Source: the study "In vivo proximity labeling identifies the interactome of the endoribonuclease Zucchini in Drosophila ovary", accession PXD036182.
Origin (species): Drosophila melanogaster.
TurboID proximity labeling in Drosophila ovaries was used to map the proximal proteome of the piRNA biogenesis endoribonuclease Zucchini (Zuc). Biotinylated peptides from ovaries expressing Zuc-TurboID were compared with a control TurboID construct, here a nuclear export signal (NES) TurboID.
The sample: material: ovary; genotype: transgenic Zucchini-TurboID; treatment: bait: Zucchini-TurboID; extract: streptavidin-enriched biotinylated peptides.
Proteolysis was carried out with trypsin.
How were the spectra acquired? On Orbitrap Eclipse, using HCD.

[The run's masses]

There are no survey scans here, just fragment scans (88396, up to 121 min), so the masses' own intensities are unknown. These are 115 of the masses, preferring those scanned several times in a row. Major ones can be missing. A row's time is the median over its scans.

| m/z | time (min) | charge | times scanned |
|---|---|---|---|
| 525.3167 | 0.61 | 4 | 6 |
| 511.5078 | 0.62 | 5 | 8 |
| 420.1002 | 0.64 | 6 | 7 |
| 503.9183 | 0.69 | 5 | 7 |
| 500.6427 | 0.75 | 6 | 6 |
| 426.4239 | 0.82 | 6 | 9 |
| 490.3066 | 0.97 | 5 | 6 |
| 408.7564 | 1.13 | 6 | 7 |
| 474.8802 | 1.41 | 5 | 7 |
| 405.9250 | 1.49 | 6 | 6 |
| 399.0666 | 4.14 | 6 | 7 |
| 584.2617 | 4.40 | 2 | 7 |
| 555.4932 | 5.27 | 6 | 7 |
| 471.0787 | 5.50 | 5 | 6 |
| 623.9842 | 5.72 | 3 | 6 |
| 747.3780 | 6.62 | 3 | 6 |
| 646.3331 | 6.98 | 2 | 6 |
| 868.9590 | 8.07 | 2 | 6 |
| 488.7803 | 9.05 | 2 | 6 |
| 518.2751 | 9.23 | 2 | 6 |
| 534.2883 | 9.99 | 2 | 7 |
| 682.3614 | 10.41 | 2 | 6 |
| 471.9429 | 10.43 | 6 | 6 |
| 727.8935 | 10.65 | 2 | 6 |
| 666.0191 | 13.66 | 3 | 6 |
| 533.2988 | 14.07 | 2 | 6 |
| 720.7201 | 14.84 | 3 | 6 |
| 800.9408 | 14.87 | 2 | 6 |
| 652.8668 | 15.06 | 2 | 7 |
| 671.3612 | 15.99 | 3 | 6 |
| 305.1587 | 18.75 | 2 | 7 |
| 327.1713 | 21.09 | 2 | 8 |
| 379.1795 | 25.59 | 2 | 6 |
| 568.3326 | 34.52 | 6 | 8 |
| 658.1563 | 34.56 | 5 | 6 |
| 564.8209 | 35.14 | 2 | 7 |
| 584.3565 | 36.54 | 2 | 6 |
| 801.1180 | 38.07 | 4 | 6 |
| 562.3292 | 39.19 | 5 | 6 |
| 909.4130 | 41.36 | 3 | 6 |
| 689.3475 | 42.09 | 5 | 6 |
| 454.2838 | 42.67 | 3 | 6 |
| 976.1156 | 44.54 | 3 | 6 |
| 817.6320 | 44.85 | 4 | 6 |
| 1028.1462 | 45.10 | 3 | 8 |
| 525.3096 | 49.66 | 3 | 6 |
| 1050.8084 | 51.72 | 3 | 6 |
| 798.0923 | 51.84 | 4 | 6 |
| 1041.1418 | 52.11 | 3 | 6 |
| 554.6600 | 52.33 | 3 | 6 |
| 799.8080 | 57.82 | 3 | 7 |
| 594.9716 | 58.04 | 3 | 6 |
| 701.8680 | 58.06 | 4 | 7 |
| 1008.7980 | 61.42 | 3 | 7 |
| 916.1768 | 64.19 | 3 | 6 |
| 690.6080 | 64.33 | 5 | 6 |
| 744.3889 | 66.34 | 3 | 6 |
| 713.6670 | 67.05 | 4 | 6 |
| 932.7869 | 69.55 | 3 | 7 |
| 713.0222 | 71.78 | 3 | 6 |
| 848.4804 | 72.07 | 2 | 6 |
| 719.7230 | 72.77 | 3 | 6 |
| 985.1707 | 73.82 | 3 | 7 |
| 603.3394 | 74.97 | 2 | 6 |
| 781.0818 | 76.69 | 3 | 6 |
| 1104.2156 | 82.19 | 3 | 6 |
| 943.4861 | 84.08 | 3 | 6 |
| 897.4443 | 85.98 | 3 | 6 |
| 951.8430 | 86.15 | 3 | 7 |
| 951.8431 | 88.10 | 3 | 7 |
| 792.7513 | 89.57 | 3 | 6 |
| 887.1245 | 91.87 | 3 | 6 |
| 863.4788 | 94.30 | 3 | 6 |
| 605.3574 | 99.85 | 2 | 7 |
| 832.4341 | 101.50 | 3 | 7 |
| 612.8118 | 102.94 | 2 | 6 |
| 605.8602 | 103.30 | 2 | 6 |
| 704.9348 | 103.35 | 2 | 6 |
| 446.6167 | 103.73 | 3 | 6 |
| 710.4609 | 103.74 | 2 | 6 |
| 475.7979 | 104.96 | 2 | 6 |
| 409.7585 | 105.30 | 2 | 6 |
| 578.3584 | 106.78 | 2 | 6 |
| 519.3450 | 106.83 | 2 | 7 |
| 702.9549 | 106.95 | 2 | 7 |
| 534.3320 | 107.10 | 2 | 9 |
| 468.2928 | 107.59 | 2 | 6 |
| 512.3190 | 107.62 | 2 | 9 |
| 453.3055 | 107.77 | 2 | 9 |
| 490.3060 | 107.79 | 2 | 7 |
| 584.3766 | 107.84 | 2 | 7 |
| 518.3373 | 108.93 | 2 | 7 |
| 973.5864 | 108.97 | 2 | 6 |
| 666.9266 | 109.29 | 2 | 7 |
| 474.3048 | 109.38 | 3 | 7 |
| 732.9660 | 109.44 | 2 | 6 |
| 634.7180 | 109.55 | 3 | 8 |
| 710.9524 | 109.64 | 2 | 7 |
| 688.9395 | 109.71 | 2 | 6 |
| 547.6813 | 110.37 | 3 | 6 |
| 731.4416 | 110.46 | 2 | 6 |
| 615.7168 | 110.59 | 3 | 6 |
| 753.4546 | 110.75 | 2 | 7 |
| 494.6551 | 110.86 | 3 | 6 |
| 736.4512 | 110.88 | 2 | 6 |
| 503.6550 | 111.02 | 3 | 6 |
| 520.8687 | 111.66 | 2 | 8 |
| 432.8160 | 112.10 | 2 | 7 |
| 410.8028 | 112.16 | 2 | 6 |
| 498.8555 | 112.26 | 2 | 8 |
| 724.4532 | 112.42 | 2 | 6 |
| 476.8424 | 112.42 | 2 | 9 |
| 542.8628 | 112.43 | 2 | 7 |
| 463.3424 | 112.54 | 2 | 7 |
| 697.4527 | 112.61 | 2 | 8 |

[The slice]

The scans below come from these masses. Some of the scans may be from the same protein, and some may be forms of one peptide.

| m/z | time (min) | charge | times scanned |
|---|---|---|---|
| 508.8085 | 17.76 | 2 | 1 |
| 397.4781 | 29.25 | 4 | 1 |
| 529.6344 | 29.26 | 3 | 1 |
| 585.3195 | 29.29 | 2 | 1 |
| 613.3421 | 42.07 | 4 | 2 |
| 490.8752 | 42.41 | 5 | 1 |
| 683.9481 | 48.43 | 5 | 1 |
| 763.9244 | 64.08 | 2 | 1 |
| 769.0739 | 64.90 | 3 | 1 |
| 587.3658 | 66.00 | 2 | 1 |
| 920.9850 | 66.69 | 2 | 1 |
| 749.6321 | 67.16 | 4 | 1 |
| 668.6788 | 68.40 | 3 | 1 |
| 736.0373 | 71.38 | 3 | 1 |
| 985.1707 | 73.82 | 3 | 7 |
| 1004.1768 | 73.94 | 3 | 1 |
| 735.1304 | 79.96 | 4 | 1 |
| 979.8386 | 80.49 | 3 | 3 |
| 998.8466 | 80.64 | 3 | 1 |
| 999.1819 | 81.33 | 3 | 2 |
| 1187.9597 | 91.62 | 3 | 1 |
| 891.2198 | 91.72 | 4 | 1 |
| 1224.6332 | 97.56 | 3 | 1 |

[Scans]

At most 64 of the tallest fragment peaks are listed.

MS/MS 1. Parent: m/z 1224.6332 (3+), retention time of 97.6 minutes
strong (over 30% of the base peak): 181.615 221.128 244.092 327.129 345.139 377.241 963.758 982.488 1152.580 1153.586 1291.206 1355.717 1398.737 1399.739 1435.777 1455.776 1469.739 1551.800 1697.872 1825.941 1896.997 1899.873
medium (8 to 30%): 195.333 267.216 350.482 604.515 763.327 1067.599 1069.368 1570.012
Assigned peaks:
- 982.49: y9
- 1152.58: y11 +GL
- 1435.78: y14 +GIL
- 1697.87: y16 +FD
- 1825.94: y17 +K
- 1897.00: y18 +A
- 1398.74: y27^2
- 244.09: b2 +DQ
- 345.14: b3 +T
- 763.33: b7
- 327.13: b3-H2O
- 1153.59: y11 M+1
Peptide call: DQTFAEALSEPGLVFVAAKFDGILGLGYNSISVDK
Confidence: fairly high
Runners-up: nothing close

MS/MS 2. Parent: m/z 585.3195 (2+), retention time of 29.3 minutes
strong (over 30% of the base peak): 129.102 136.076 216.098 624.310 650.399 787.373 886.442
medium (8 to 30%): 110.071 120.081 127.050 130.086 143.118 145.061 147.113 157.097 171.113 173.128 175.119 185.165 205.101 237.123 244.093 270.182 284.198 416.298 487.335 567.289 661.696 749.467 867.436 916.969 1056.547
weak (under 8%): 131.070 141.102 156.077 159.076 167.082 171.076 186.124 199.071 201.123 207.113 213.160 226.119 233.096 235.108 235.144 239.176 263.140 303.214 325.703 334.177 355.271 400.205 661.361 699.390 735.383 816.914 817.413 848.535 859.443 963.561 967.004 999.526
Assigned peaks:
- 175.12: y1 +R
- 567.29: y5
- 624.31: y6 +G
- 787.37: y7 +Y
- 886.44: y8 +V
- 999.53: y9 +I
- 1056.55: y10 +G
- 171.11: b2 +IG
- 284.20: b3 +I
- 143.12: a2
- 159.08: internal-GT
- 185.17: internal-IV-CO
- 207.11: internal-SF-CO
- 213.16: internal-IV
- 216.10: internal-GGT
- 235.11: internal-SF
- 235.14: internal-VY-CO
- 263.14: internal-VY
- 270.18: internal-GIV
- 120.08: imm. F
- 136.08: imm. Y
Peptide call: IGIVYGGTSFR
Confidence: high
Runners-up: nothing close

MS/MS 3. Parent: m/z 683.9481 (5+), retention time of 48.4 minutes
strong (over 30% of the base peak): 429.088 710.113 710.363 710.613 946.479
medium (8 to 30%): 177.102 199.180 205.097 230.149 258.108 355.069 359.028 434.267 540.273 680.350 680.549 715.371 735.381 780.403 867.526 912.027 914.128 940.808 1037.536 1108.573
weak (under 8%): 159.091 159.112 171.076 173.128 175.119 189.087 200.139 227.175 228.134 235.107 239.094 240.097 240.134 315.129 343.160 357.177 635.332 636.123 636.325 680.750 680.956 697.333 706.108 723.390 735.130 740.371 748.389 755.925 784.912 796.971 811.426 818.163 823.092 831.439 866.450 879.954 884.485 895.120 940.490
Assigned peaks:
- 540.27: y9^2
- 740.37: y13^2
- 780.40: y20^3
- 823.09: y21^3 +K
- 895.12: y23^3 +SE
- 914.13: y24^3 +G
- 946.48: y25^3 +P
- 205.10: b2 +FG
- 177.10: a2
- 680.35: parent-H2O^5
- 680.55: parent-NH3^5
- 357.18: internal-QLD
- 680.75: parent-NH3^5 M+1
- 680.96: parent-NH3^5 M+2
Peptide call: FGSTSVPGSEKLFRSQLDATIDFARQVNC(+57.02)GK
Confidence: low
Runners-up: nothing close

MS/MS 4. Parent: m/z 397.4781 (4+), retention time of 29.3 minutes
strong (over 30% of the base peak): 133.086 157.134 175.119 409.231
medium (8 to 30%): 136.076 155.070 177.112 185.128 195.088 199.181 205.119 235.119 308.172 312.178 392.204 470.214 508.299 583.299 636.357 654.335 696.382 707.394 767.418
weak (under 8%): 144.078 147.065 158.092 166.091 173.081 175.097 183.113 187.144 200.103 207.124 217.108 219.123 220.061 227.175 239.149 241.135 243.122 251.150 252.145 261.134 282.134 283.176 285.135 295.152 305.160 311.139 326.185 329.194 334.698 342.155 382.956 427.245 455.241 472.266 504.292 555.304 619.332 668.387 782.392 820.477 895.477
Assigned peaks:
- 175.12: y1 +R
- 312.18: y2 +H
- 409.23: y3 +P
- 205.12: y3^2
- 508.30: y4 +V
- 636.36: y5 +Q
- 707.39: y6 +A
- 820.48: y7 +I
- 185.13: b2 +AL
- 767.42: b7
- 158.09: y1-NH3
- 295.15: y2-NH3
- 392.20: y3-NH3
- 619.33: y5-NH3
- 157.13: a2
- 195.09: internal-GH
- 199.18: internal-LI-CO
- 200.10: internal-AQ
- 207.12: internal-PH-CO
- 227.18: internal-LI
- 235.12: internal-PH
- 285.14: internal-HF
- 308.17: internal-IGH
- 342.16: internal-GHF
- 455.24: internal-IGHF
- 470.21: internal-GHFQ
Peptide call: ALIGHFQIAQVPHR
Confidence: high
Runners-up: nothing close

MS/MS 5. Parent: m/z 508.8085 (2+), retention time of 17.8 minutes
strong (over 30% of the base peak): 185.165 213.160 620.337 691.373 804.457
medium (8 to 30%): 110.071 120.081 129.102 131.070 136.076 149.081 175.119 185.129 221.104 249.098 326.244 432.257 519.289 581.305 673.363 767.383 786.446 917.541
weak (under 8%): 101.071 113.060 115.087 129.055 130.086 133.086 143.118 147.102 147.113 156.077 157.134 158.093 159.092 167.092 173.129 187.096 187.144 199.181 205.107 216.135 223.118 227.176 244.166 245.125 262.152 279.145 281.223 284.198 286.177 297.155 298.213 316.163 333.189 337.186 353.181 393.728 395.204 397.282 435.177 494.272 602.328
Assigned peaks:
- 175.12: y1 +R
- 262.15: y2 +S
- 333.19: y3 +A
- 432.26: y4 +V
- 519.29: y5 +S
- 620.34: y6 +T
- 691.37: y7 +A
- 804.46: y8 +I
- 917.54: y9 +L
- 213.16: b2 +VL
- 326.24: b3 +I
- 397.28: b4 +A
- 158.09: y1-NH3
- 245.13: y2-NH3
- 316.16: y3-NH3
- 602.33: y6-H2O
- 673.36: y7-H2O
- 337.19: y7-H2O^2
- 786.45: y8-H2O
- 393.73: y8-H2O^2
- 185.17: a2
- 157.13: internal-IA-CO
- 185.13: internal-IA
- 199.18: internal-LI-CO
- 227.18: internal-LI
- 286.18: internal-IAT
- 298.21: internal-LIA
Peptide call: VLIATSVASR
Confidence: high
Runners-up: nothing close

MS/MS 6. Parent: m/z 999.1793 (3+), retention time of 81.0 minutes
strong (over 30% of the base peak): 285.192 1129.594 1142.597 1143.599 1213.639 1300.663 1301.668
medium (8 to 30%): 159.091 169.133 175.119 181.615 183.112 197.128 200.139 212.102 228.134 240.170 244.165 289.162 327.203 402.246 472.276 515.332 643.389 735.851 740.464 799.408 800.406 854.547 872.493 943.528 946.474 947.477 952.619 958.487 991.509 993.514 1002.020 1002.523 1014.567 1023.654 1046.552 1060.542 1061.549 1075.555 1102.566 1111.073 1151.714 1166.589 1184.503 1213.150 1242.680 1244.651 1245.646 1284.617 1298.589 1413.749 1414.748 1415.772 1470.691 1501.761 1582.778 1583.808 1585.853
Assigned peaks:
- 175.12: y1 +R
- 289.16: y2 +N
- 402.25: y3 +L
- 799.41: y6 +SFY
- 946.47: y7 +F
- 1142.60: y9 +PV
- 1213.64: y10 +A
- 1300.66: y11 +S
- 1413.75: y12 +I
- 1002.52: y17^2
- 1582.78: b13
- 800.41: y6 M+1
- 947.48: y7 M+1
Peptide call: (+42.01)-VKPPFYAM(+15.99)YEQGLISAPVFSFYLNR
Confidence: low
Runners-up: VK(+42.01)PPFYAM(+15.99)YEQGLISAPVFSFYLNR (very low)
Probably mixed in: EAVWFLSNITAGNQSQVQAVINVGLLPK [z=3] - y2 244.17, y7 740.46, y9 952.62, y10 1023.65, b9 1060.54, y11 1151.71

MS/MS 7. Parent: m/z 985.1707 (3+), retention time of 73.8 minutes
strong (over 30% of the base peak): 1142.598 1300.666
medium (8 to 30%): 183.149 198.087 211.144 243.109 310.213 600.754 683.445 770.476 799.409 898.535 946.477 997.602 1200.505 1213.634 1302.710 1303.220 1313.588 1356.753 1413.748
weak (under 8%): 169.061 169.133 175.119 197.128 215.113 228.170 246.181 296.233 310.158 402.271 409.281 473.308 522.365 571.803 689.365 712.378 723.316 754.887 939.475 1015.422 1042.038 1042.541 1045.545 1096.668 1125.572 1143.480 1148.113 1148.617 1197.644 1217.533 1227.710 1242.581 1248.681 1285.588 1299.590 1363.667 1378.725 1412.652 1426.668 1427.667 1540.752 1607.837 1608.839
Assigned peaks:
- 175.12: y1 +R
- 712.38: y5
- 799.41: y6 +S
- 946.48: y7 +F
- 1045.55: y8 +V
- 1142.60: y9 +P
- 571.80: y9^2
- 1213.63: y10 +A
- 1300.67: y11 +S
- 1413.75: y12 +I
- 1363.67: y23^2
- 228.17: b2 +VK
- 1242.58: b10
- 1427.67: b12 +QG
- 1540.75: b13 +L
- 1125.57: y9-NH3
- 211.14: b2-NH3
- 169.13: internal-PV-CO
- 197.13: internal-PV
- 723.32: internal-PPFYAM(+15.99)
Peptide call: VKPPFYAM(+15.99)YEQGLISAPVFSFYLNR
Confidence: high
Runners-up: nothing close

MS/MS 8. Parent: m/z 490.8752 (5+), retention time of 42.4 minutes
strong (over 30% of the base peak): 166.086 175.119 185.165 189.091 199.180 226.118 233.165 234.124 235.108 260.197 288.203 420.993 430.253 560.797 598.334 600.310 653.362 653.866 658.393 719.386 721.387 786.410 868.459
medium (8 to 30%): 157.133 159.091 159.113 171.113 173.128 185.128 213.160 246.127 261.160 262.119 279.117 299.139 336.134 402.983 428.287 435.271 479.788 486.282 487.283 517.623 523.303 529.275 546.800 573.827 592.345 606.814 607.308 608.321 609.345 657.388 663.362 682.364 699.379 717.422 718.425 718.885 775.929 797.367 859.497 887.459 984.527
Assigned peaks:
- 260.20: y2 +IK
- 859.50: y8
- 430.25: y8^2
- 479.79: y9^2 +V
- 523.30: y10^2 +S
- 573.83: y11^2 +T
- 609.35: y12^2 +A
- 560.80: b10^2
- 235.11: a2
Peptide call: DFKNGSMKVLIATSVASRGLDIK
Confidence: fairly high
Runners-up: nothing close

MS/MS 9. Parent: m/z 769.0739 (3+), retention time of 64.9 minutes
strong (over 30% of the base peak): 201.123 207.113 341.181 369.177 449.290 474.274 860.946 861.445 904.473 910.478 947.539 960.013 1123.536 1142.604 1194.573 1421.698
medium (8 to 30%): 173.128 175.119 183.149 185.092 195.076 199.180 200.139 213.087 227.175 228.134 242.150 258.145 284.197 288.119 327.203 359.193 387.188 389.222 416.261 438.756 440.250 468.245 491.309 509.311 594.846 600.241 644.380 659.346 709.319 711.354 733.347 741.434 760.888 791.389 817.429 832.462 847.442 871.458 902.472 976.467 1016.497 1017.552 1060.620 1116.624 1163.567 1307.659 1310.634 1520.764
Assigned peaks:
- 175.12: y1 +R
- 416.26: y3 +QL
- 733.35: y6 +SDD
- 861.45: y7 +K
- 976.47: y8 +D
- 1123.54: y9 +F
- 1194.57: y10 +A
- 1307.66: y11 +L
- 1421.70: y12 +N
- 711.35: y12^2
- 1520.76: y13 +V
- 760.89: y13^2
- 817.43: y14^2 +L
- 860.95: y15^2 +S
- 910.48: y16^2 +V
- 960.01: y17^2 +V
- 288.12: b3 +ETG
- 387.19: b4 +V
- 213.09: b2-H2O
- 369.18: b4-H2O
- 468.25: b5-H2O
- 359.19: a4
- 173.13: internal-SL-CO
- 200.14: internal-NL-CO
- 201.12: internal-SL
- 228.13: internal-NL
- 242.15: internal-QL
- 258.15: internal-TGV
- 327.20: internal-LVN
Peptide call: ETGVVVSLVNLAFDKSDDQLR
Confidence: high
Runners-up: nothing close

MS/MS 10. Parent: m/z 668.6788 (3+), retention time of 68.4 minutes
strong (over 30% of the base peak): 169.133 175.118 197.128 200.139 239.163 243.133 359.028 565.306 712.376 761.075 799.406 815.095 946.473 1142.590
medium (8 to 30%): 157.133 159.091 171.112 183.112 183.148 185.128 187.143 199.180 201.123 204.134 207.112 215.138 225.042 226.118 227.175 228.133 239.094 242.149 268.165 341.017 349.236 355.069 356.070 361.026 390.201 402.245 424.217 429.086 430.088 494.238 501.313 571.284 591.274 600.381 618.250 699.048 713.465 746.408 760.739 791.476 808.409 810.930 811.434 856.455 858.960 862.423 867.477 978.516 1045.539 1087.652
Relative to scan 7, this peptide measures about 949.48 Da lighter. The peaks in common include that scan's y1, y5, y6, y7, y8 and y9. Shifted by that mass: that scan's b13 to 591.27 (b5 here).
Assigned peaks:
- 175.12: y1 +R
- 402.25: y3 +LN
- 565.31: y4 +Y
- 712.38: y5 +F
- 799.41: y6 +S
- 946.47: y7 +F
- 1045.54: y8 +V
- 1142.59: y9 +P
- 856.46: y15^2
- 591.27: b5
- 862.42: b8 +ISA
- 268.17: internal-APV
- 424.22: internal-FYL
Peptide call: YEQGLISAPVFSFYLNR
Confidence: high
Runners-up: nothing close

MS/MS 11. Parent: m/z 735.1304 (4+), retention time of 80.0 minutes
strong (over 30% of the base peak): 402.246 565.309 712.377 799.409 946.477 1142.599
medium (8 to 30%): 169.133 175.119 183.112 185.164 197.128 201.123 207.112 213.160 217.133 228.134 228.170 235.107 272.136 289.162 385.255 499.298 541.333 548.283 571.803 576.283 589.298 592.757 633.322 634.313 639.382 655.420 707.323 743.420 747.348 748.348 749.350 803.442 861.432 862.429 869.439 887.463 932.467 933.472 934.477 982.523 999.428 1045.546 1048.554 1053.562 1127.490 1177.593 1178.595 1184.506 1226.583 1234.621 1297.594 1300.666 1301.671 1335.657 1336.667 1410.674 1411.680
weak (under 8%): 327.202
Against scan 7, this peptide measures about 16.00 Da lighter. Shared peaks include that scan's y1, y5, y6, y7, y8, y9, y9^2 and y11. Shifted by that mass: scan 7's b10 to 1226.58, b12 to 1411.68.
Assigned peaks:
- 175.12: y1 +R
- 289.16: y2 +N
- 402.25: y3 +L
- 565.31: y4 +Y
- 712.38: y5 +F
- 799.41: y6 +S
- 946.48: y7 +F
- 1045.55: y8 +V
- 1142.60: y9 +P
- 571.80: y9^2
- 1300.67: y11 +SA
- 228.17: b2 +VK
- 803.44: b7
- 934.48: b8 +M
- 1226.58: b10 +YE
- 1411.68: b12 +QG
- 272.14: y2-NH3
- 548.28: y4-NH3
- 1178.60: b21-NH3^2
- 169.13: internal-PV-CO
- 183.11: internal-IS-H2O
- 197.13: internal-PV
- 201.12: internal-IS
- 207.11: internal-YA-CO
- 235.11: internal-YA
- 576.28: internal-PPFYA
- 707.32: internal-PPFYAM
- 1301.67: y11 M+1
Peptide call: VKPPFYAMYEQGLISAPVFSFYLNR
Confidence: high
Runners-up: nothing close
Probably mixed in: LNVPLQFIQVALDDGPGPAIK [z=3] - b2 228.13, b3 327.20, y7 639.38, y9 869.44, y10 982.52, y11 1053.56

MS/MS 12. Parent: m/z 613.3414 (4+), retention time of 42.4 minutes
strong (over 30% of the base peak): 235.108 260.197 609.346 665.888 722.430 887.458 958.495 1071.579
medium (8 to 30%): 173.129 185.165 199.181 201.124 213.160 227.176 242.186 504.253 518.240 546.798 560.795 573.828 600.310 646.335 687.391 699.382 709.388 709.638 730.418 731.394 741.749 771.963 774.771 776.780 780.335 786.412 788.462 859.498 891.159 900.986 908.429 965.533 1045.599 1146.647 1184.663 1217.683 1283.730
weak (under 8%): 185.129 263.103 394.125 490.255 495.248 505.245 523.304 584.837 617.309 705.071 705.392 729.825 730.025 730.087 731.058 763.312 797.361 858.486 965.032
Same neutral mass as scan 8, in a different charge state and at about the same time. The peaks in common include that scan's b10^2, y2, y8, y10^2, y11^2 and y12^2.
Assigned peaks:
- 260.20: y2 +IK
- 788.46: y7
- 859.50: y8 +A
- 1045.60: y10 +SV
- 523.30: y10^2
- 1146.65: y11 +T
- 573.83: y11^2
- 1217.68: y12 +A
- 609.35: y12^2
- 665.89: y13^2 +I
- 722.43: y14^2 +L
- 771.96: y15^2 +V
- 687.39: y20^3
- 730.09: y21^3 +K
- 263.10: b2 +DF
- 505.25: b4 +KN
- 780.34: b7 +GSM
- 908.43: b8 +K
- 504.25: b9^2 +V
- 560.80: b10^2 +L
- 731.06: b21^3
- 242.19: y2-H2O
- 763.31: b7-NH3
- 495.25: b9-H2O^2
- 235.11: a2
- 185.13: internal-IA
- 185.17: internal-VL-CO
- 199.18: internal-LI-CO
- 213.16: internal-VL
- 227.18: internal-LI
- 730.42: y21^3 M+1
- 731.39: b21^3 M+1
Peptide call: DFKNGSMKVLIATSVASRGLDIK
Confidence: high
Runners-up: nothing close

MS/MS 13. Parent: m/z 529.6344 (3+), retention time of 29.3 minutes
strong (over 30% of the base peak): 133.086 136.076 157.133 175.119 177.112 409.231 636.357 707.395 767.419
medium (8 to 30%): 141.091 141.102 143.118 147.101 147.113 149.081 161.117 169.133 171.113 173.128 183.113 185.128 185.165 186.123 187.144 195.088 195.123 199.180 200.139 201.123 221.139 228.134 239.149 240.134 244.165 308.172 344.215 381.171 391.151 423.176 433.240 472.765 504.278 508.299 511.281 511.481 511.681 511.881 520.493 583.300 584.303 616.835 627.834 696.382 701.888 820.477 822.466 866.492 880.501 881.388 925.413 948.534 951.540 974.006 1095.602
The same neutral mass as scan 4, at another charge and at about the same time. The peaks in common include that scan's b2, b7, y1, y3, y4, y5, y6 and y7.
Assigned peaks:
- 175.12: y1 +R
- 409.23: y3 +PH
- 508.30: y4 +V
- 636.36: y5 +Q
- 707.40: y6 +A
- 820.48: y7 +I
- 948.53: y8 +Q
- 1095.60: y9 +F
- 616.84: y10^2 +H
- 701.89: y12^2 +IG
- 185.13: b2 +AL
- 767.42: b7
- 880.50: b8 +I
- 951.54: b9 +A
- 157.13: a2
- 308.17: internal-IGH
Peptide call: ALIGHFQIAQVPHR
Confidence: high
Runners-up: nothing close

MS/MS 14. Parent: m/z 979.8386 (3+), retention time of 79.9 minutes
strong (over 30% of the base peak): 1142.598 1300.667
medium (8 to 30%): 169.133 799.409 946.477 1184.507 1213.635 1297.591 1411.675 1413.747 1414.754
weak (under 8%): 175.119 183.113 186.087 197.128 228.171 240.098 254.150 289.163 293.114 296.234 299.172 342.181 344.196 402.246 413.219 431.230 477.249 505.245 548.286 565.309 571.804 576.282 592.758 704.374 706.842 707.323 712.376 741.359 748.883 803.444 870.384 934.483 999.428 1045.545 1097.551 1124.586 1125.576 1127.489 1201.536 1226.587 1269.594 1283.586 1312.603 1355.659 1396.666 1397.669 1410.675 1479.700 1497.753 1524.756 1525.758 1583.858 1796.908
Same neutral mass as scan 11, at another charge and at about the same time. Shared peaks include that scan's y4, y5, y6, y7, y8, y9, y9^2 and y11.
Assigned peaks:
- 175.12: y1 +R
- 289.16: y2 +N
- 402.25: y3 +L
- 565.31: y4 +Y
- 712.38: y5 +F
- 799.41: y6 +S
- 946.48: y7 +F
- 1045.55: y8 +V
- 1142.60: y9 +P
- 571.80: y9^2
- 1213.64: y10 +A
- 1300.67: y11 +S
- 1413.75: y12 +I
- 1583.86: y14 +GL
- 1355.66: y23^2
- 228.17: b2 +VK
- 803.44: b7
- 934.48: b8 +M
- 1097.55: b9 +Y
- 1226.59: b10 +E
- 1411.68: b12 +QG
- 1524.76: b13 +L
- 548.29: y4-NH3
- 1124.59: y9-H2O
- 1125.58: y9-NH3
- 169.13: internal-PV-CO
- 186.09: internal-QG
- 197.13: internal-PV
- 293.11: internal-YE
- 299.17: internal-QGL
- 342.18: internal-PPF
- 344.20: internal-PVF
- 431.23: internal-PVFS
- 505.25: internal-PPFY
- 576.28: internal-PPFYA
- 707.32: internal-PPFYAM
- 741.36: internal-PVFSFY
- 1414.75: y12 M+1
- 1525.76: b13 M+1
Peptide call: VKPPFYAMYEQGLISAPVFSFYLNR
Confidence: high
Runners-up: nothing close

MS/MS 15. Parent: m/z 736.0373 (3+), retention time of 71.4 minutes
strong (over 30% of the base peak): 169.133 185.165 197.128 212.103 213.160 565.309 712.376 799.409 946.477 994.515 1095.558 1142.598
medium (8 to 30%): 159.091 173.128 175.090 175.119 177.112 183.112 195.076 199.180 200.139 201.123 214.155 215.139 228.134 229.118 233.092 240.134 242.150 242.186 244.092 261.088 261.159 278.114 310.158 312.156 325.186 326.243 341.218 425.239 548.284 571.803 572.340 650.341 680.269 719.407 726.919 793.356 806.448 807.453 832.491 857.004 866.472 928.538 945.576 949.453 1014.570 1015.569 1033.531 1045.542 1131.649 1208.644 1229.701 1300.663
Compared with scan 10, the neutral mass is about 202.08 Da heavier. The peaks in common include scan 10's y1, y4, y5, y6, y7, y8 and y9. Moved by the same mass: scan 10's b5 to 793.36 (b7 here).
Assigned peaks:
- 175.12: y1 +R
- 565.31: y4 +YLN
- 712.38: y5 +F
- 799.41: y6 +S
- 946.48: y7 +F
- 1045.54: y8 +V
- 1142.60: y9 +P
- 571.80: y9^2
- 1300.66: y11 +SA
- 680.27: b6
- 793.36: b7 +L
- 548.28: y4-NH3
- 175.09: a2
Peptide call: AMYEQGLISAPVFSFYLNR
Confidence: high
Runners-up: nothing close

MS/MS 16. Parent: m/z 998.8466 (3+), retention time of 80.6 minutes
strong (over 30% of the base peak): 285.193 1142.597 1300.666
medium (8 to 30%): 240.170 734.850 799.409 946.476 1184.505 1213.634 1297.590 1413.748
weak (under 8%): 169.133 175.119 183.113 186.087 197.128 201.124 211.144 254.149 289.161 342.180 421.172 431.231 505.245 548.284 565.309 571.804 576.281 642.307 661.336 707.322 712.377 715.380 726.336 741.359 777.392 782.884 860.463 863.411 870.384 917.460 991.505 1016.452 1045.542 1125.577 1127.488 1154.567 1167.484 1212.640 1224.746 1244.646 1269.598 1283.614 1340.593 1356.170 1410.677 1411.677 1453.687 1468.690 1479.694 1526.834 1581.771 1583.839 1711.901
Assigned peaks:
- 175.12: y1 +R
- 289.16: y2 +N
- 565.31: y4 +YL
- 712.38: y5 +F
- 799.41: y6 +S
- 946.48: y7 +F
- 1045.54: y8 +V
- 1142.60: y9 +P
- 571.80: y9^2
- 1213.63: y10 +A
- 1300.67: y11 +S
- 1413.75: y12 +I
- 1526.83: y13 +L
- 1711.90: y15 +QG
- 285.19: b2 +(+57.02)-VK
- 860.46: b7
- 991.51: b8 +M
- 1154.57: b9 +Y
- 1283.61: b10 +E
- 642.31: b10^2
- 1411.68: b11 +Q
- 1468.69: b12 +G
- 734.85: b12^2
- 1581.77: b13 +L
- 548.28: y4-NH3
- 1125.58: y9-NH3
- 183.11: b3-NH3^2
- 726.34: b12-NH3^2
- 782.88: b13-NH3^2
- 169.13: internal-PV-CO
- 186.09: internal-QG
- 197.13: internal-PV
- 201.12: internal-IS
- 342.18: internal-PPF
- 421.17: internal-YEQ
- 431.23: internal-PVFS
- 505.25: internal-PPFY
- 576.28: internal-PPFYA
- 707.32: internal-PPFYAM
- 741.36: internal-PVFSFY
Peptide call: (+57.02)-VKPPFYAMYEQGLISAPVFSFYLNR
Confidence: low
Runners-up: VK(+57.02)PPFYAMYEQGLISAPVFSFYLNR (very low)

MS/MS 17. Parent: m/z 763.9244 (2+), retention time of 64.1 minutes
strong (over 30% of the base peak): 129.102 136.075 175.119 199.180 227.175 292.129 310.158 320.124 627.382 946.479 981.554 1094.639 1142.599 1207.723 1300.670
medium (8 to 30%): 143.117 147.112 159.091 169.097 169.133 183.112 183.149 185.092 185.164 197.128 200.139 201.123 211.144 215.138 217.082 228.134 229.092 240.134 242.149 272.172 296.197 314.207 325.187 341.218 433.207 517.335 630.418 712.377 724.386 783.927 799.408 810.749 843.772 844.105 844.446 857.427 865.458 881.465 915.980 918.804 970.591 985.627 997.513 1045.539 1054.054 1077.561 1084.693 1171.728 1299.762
Relative to scan 10, the neutral mass is about 477.18 Da lighter. Shared peaks include that scan's y1, y5, y6, y7, y8 and y9.
Assigned peaks:
- 175.12: y1 +R
- 712.38: y5
- 799.41: y6 +S
- 946.48: y7 +F
- 1045.54: y8 +V
- 1142.60: y9 +P
- 1300.67: y11 +SA
- 227.18: b2 +LI
- 314.21: b3 +S
- 296.20: b3-H2O
- 199.18: a2
- 136.08: imm. Y
Peptide call: LISAPVFSFYLNR
Confidence: high
Runners-up: nothing close

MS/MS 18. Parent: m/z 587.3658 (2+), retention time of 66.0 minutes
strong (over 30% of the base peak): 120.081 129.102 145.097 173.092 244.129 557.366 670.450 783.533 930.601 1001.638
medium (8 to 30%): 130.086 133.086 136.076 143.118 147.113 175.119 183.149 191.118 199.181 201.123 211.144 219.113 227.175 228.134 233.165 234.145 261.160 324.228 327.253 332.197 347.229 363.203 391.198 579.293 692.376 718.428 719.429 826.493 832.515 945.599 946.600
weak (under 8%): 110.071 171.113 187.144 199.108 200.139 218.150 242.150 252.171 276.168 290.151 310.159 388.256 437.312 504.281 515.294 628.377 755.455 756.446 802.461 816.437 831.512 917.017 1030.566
Assigned peaks:
- 147.11: y1 +K
- 234.15: y2 +S
- 347.23: y3 +L
- 557.37: y5 +PI
- 670.45: y6 +L
- 783.53: y7 +L
- 930.60: y8 +F
- 1001.64: y9 +A
- 173.09: b2 +TA
- 244.13: b3 +A
- 391.20: b4 +F
- 504.28: b5 +L
- 129.10: y1-H2O
- 130.09: y1-NH3
- 145.10: a2
- 363.20: a4
- 183.15: internal-LP-CO
- 191.12: internal-AF-CO
- 199.18: internal-LL-CO
- 201.12: internal-LS
- 211.14: internal-LP
- 219.11: internal-AF
- 227.18: internal-LL
- 233.17: internal-FL-CO
- 261.16: internal-FL
- 290.15: internal-AAF
- 324.23: internal-LLP
- 332.20: internal-AFL
- 437.31: internal-LLPI
- 120.08: imm. F
Peptide call: TAAFLLPILSK
Confidence: high
Runners-up: nothing close

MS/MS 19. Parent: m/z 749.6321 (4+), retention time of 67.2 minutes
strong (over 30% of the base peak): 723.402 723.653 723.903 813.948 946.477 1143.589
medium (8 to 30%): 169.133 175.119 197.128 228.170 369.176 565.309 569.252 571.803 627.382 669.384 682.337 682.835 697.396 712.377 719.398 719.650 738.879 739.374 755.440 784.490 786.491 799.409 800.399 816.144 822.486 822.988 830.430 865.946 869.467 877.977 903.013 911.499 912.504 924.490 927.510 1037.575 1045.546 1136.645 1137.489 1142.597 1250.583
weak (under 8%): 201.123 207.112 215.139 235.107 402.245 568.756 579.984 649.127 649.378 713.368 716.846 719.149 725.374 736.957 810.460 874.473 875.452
Assigned peaks:
- 175.12: y1 +R
- 402.25: y3 +LN
- 565.31: y4 +Y
- 712.38: y5 +F
- 799.41: y6 +S
- 946.48: y7 +F
- 1045.55: y8 +V
- 1142.60: y9 +P
- 571.80: y9^2
- 682.34: y23^4
Peptide call: (+42.01)-VKPPFYAM(+15.99)YEQGLISAPVFSFYLNR
Confidence: low
Runners-up: VK(+42.01)PPFYAM(+15.99)YEQGLISAPVFSFYLNR (low)

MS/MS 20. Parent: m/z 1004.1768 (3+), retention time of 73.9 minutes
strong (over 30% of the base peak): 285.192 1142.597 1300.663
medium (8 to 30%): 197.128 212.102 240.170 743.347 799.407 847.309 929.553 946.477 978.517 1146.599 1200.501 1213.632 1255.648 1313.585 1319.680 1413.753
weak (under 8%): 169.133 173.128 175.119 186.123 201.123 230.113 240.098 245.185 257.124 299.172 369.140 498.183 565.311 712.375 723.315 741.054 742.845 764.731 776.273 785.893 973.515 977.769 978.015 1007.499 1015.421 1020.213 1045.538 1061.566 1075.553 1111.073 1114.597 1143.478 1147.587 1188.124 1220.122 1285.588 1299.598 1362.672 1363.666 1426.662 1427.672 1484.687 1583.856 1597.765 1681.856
Assigned peaks:
- 175.12: y1 +R
- 565.31: y4 +YLN
- 712.38: y5 +F
- 799.41: y6 +S
- 946.48: y7 +F
- 1045.54: y8 +V
- 1142.60: y9 +P
- 1213.63: y10 +A
- 1300.66: y11 +S
- 1413.75: y12 +I
- 1583.86: y14 +GL
- 1363.67: y23^2
- 285.19: b2 +(+57.02)-VK
- 1007.50: b8
- 1299.60: b10 +YE
- 1427.67: b11 +Q
- 1484.69: b12 +G
- 742.85: b12^2
- 1597.77: b13 +L
- 169.13: internal-PV-CO
- 173.13: internal-IS-CO
- 197.13: internal-PV
- 201.12: internal-IS
- 299.17: internal-QGL
- 723.32: internal-PPFYAM(+15.99)
- 743.35: b12^2 M+1
Peptide call: (+57.02)-VKPPFYAM(+15.99)YEQGLISAPVFSFYLNR
Confidence: low
Runners-up: VK(+57.02)PPFYAM(+15.99)YEQGLISAPVFSFYLNR (very low)

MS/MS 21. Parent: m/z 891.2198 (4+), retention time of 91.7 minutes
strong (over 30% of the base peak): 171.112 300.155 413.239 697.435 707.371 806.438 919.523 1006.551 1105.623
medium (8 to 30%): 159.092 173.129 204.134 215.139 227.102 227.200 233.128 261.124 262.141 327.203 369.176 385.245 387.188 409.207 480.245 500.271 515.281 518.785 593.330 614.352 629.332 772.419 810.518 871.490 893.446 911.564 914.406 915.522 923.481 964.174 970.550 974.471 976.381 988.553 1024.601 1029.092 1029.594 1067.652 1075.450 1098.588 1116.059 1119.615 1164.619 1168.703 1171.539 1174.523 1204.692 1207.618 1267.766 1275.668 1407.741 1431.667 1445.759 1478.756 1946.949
Assigned peaks:
- 262.14: y2 +DK
- 409.21: y3 +F
- 480.25: y4 +A
- 593.33: y5 +L
- 707.37: y6 +N
- 806.44: y7 +V
- 919.52: y8 +L
- 1006.55: y9 +S
- 1105.62: y10 +V
- 1204.69: y11 +V
- 988.55: y19^2
- 171.11: b2 +AV
- 300.16: b3 +E
- 413.24: b4 +I
- 1029.09: y20-H2O^2
- 385.25: a4
- 227.10: internal-PE
- 233.13: internal-PY-CO
- 261.12: internal-PY
- 327.20: internal-LVN
- 387.19: internal-ETGV
- 1029.59: y20-H2O^2 M+1
Peptide call: AVEIPYPEGETSDVVSAVKETGVVVSLVNLAFDK
Confidence: fairly high
Runners-up: nothing close
Probably mixed in: ILDNHSVNLISSIVTGVTIPLLAQR [z=3] - y6 697.44, y7 810.52, b8 893.45, y8 911.56, y10 1067.65, b10 1119.62, y11 1168.70, y12 1267.77

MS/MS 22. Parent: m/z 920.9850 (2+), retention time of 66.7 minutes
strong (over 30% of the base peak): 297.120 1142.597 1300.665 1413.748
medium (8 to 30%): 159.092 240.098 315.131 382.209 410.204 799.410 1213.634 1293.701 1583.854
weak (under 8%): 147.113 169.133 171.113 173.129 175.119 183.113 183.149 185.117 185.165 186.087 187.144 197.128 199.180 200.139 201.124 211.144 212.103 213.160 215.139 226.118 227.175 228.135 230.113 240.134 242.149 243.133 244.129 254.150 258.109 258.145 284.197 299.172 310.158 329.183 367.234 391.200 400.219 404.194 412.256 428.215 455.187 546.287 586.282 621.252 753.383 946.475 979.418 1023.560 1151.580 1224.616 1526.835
Relative to scan 10, the neutral mass is about 163.06 Da lighter. Recurring here: that scan's y1, y6, y7 and y9. Moved by the same mass: that scan's b5 to 428.22 (b4 here).
Assigned peaks:
- 175.12: y1 +R
- 799.41: y6
- 946.48: y7 +F
- 1142.60: y9 +PV
- 1213.63: y10 +A
- 1300.67: y11 +S
- 1413.75: y12 +I
- 1526.84: y13 +L
- 1583.85: y14 +G
- 258.11: b2 +EQ
- 315.13: b3 +G
- 428.22: b4 +L
- 240.10: b2-H2O
- 297.12: b3-H2O
- 410.20: b4-H2O
- 230.11: a2
- 400.22: a4
- 169.13: internal-PV-CO
- 171.11: internal-GL
- 173.13: internal-IS-CO
- 183.11: internal-IS-H2O
- 186.09: internal-QG
- 197.13: internal-PV
- 199.18: internal-LI-CO
- 200.14: internal-LN-CO
- 201.12: internal-IS
- 227.18: internal-LI
- 228.14: internal-LN
- 284.20: internal-GLI
- 299.17: internal-QGL
- 391.20: internal-YLN
- 412.26: internal-QGLI
Peptide call: EQGLISAPVFSFYLNR
Confidence: high
Runners-up: nothing close

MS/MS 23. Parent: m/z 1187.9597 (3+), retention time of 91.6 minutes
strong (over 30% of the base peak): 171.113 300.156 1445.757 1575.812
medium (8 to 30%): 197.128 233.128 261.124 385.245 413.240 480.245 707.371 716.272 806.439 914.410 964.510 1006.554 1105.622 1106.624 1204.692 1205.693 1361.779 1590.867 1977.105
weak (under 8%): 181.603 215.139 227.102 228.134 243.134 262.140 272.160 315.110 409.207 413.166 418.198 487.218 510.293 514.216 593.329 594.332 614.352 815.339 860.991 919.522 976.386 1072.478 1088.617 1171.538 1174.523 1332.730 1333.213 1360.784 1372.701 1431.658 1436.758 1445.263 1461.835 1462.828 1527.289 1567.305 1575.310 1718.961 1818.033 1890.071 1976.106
Same neutral mass as scan 21, at another charge and at about the same time. The peaks in common include scan 21's y4, y5, y6, y7, y8, y9, y10 and y11.
Assigned peaks:
- 262.14: y2 +DK
- 409.21: y3 +F
- 480.25: y4 +A
- 593.33: y5 +L
- 707.37: y6 +N
- 806.44: y7 +V
- 919.52: y8 +L
- 1006.55: y9 +S
- 1105.62: y10 +V
- 1204.69: y11 +V
- 1360.78: y13 +GV
- 1461.84: y14 +T
- 1590.87: y15 +E
- 1718.96: y16 +K
- 1818.03: y17 +V
- 1976.11: y19 +SA
- 1445.26: y28^2
- 1575.31: y30^2 +PY
- 171.11: b2 +AV
- 300.16: b3 +E
- 413.24: b4 +I
- 510.29: b5 +P
- 594.33: y11-NH3^2
- 1436.76: y28-NH3^2
- 272.16: a3
- 385.25: a4
- 215.14: internal-EI-CO
- 227.10: internal-PE
- 228.13: internal-NL
- 233.13: internal-PY-CO
- 243.13: internal-EI
- 261.12: internal-PY
- 413.17: internal-PEGE
- 487.22: internal-PYPE
- 514.22: internal-PEGET
- 1106.62: y10 M+1
- 1205.69: y11 M+1
- 1462.83: y14 M+1
- 1977.11: y19 M+1
Peptide call: AVEIPYPEGETSDVVSAVKETGVVVSLVNLAFDK
Confidence: high
Runners-up: nothing close

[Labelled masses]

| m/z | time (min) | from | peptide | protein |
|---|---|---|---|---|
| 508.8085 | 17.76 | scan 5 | VLIATSVASR | vas |
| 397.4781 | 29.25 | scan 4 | ALIGHFQIAQVPHR | Gip |
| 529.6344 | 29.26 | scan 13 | ALIGHFQIAQVPHR | Gip |
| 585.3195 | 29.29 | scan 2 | IGIVYGGTSFR | vas |
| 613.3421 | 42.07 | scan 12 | DFKNGSMKVLIATSVASRGLDIK | vas |
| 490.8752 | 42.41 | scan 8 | DFKNGSMKVLIATSVASRGLDIK | vas |
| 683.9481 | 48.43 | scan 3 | FGSTSVPGSEKLFRSQLDATIDFARQVNC(+57.02)GK (uncertain) | Gip, if the peptide is right |
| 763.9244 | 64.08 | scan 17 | LISAPVFSFYLNR | cathD |
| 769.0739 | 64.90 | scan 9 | ETGVVVSLVNLAFDKSDDQLR | Gip |
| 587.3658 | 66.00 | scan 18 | TAAFLLPILSK | vas |
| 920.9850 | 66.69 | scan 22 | EQGLISAPVFSFYLNR | cathD |
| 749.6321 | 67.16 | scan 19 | (+42.01)-VKPPFYAM(+15.99)YEQGLISAPVFSFYLNR (site uncertain) | cathD |
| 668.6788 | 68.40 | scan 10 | YEQGLISAPVFSFYLNR | cathD |
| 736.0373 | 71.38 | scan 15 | AMYEQGLISAPVFSFYLNR | cathD |
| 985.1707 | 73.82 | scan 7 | VKPPFYAM(+15.99)YEQGLISAPVFSFYLNR | cathD |
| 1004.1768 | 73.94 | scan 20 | (+57.02)-VKPPFYAM(+15.99)YEQGLISAPVFSFYLNR (only a guess) | cathD, if the peptide is right |
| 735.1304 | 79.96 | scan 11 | VKPPFYAMYEQGLISAPVFSFYLNR | cathD |
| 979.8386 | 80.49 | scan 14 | VKPPFYAMYEQGLISAPVFSFYLNR | cathD |
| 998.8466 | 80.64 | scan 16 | (+57.02)-VKPPFYAMYEQGLISAPVFSFYLNR (only a guess) | cathD, if the peptide is right |
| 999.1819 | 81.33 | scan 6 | (+42.01)-VKPPFYAM(+15.99)YEQGLISAPVFSFYLNR (site uncertain) | cathD |
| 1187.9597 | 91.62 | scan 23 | AVEIPYPEGETSDVVSAVKETGVVVSLVNLAFDK | Gip |
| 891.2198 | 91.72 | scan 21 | AVEIPYPEGETSDVVSAVKETGVVVSLVNLAFDK | Gip |
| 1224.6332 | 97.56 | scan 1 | DQTFAEALSEPGLVFVAAKFDGILGLGYNSISVDK | cathD |

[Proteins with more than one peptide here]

- Scans 1, 6, 7, 10, 11, 14, 15, 17, 19 and 22: 6 peptides of Cathepsin D (cathD, Q7K485). These scans cover residues 159-218 of its 392 residues. Scans 16 and 20 may belong here too.
- Scans 2, 5, 8, 12 and 18: 4 peptides of ATP-dependent RNA helicase vasa (vas, P09052). These scans cover residues 296-306, 349-359 and 534-556 of its 661 residues.
- Scans 4, 9, 13, 21 and 23: 3 peptides of Putative hydroxypyruvate isomerase (Gip, P36951). These scans cover residues 34-73 and 200-213 of its 264 residues. Scan 3 may belong here too.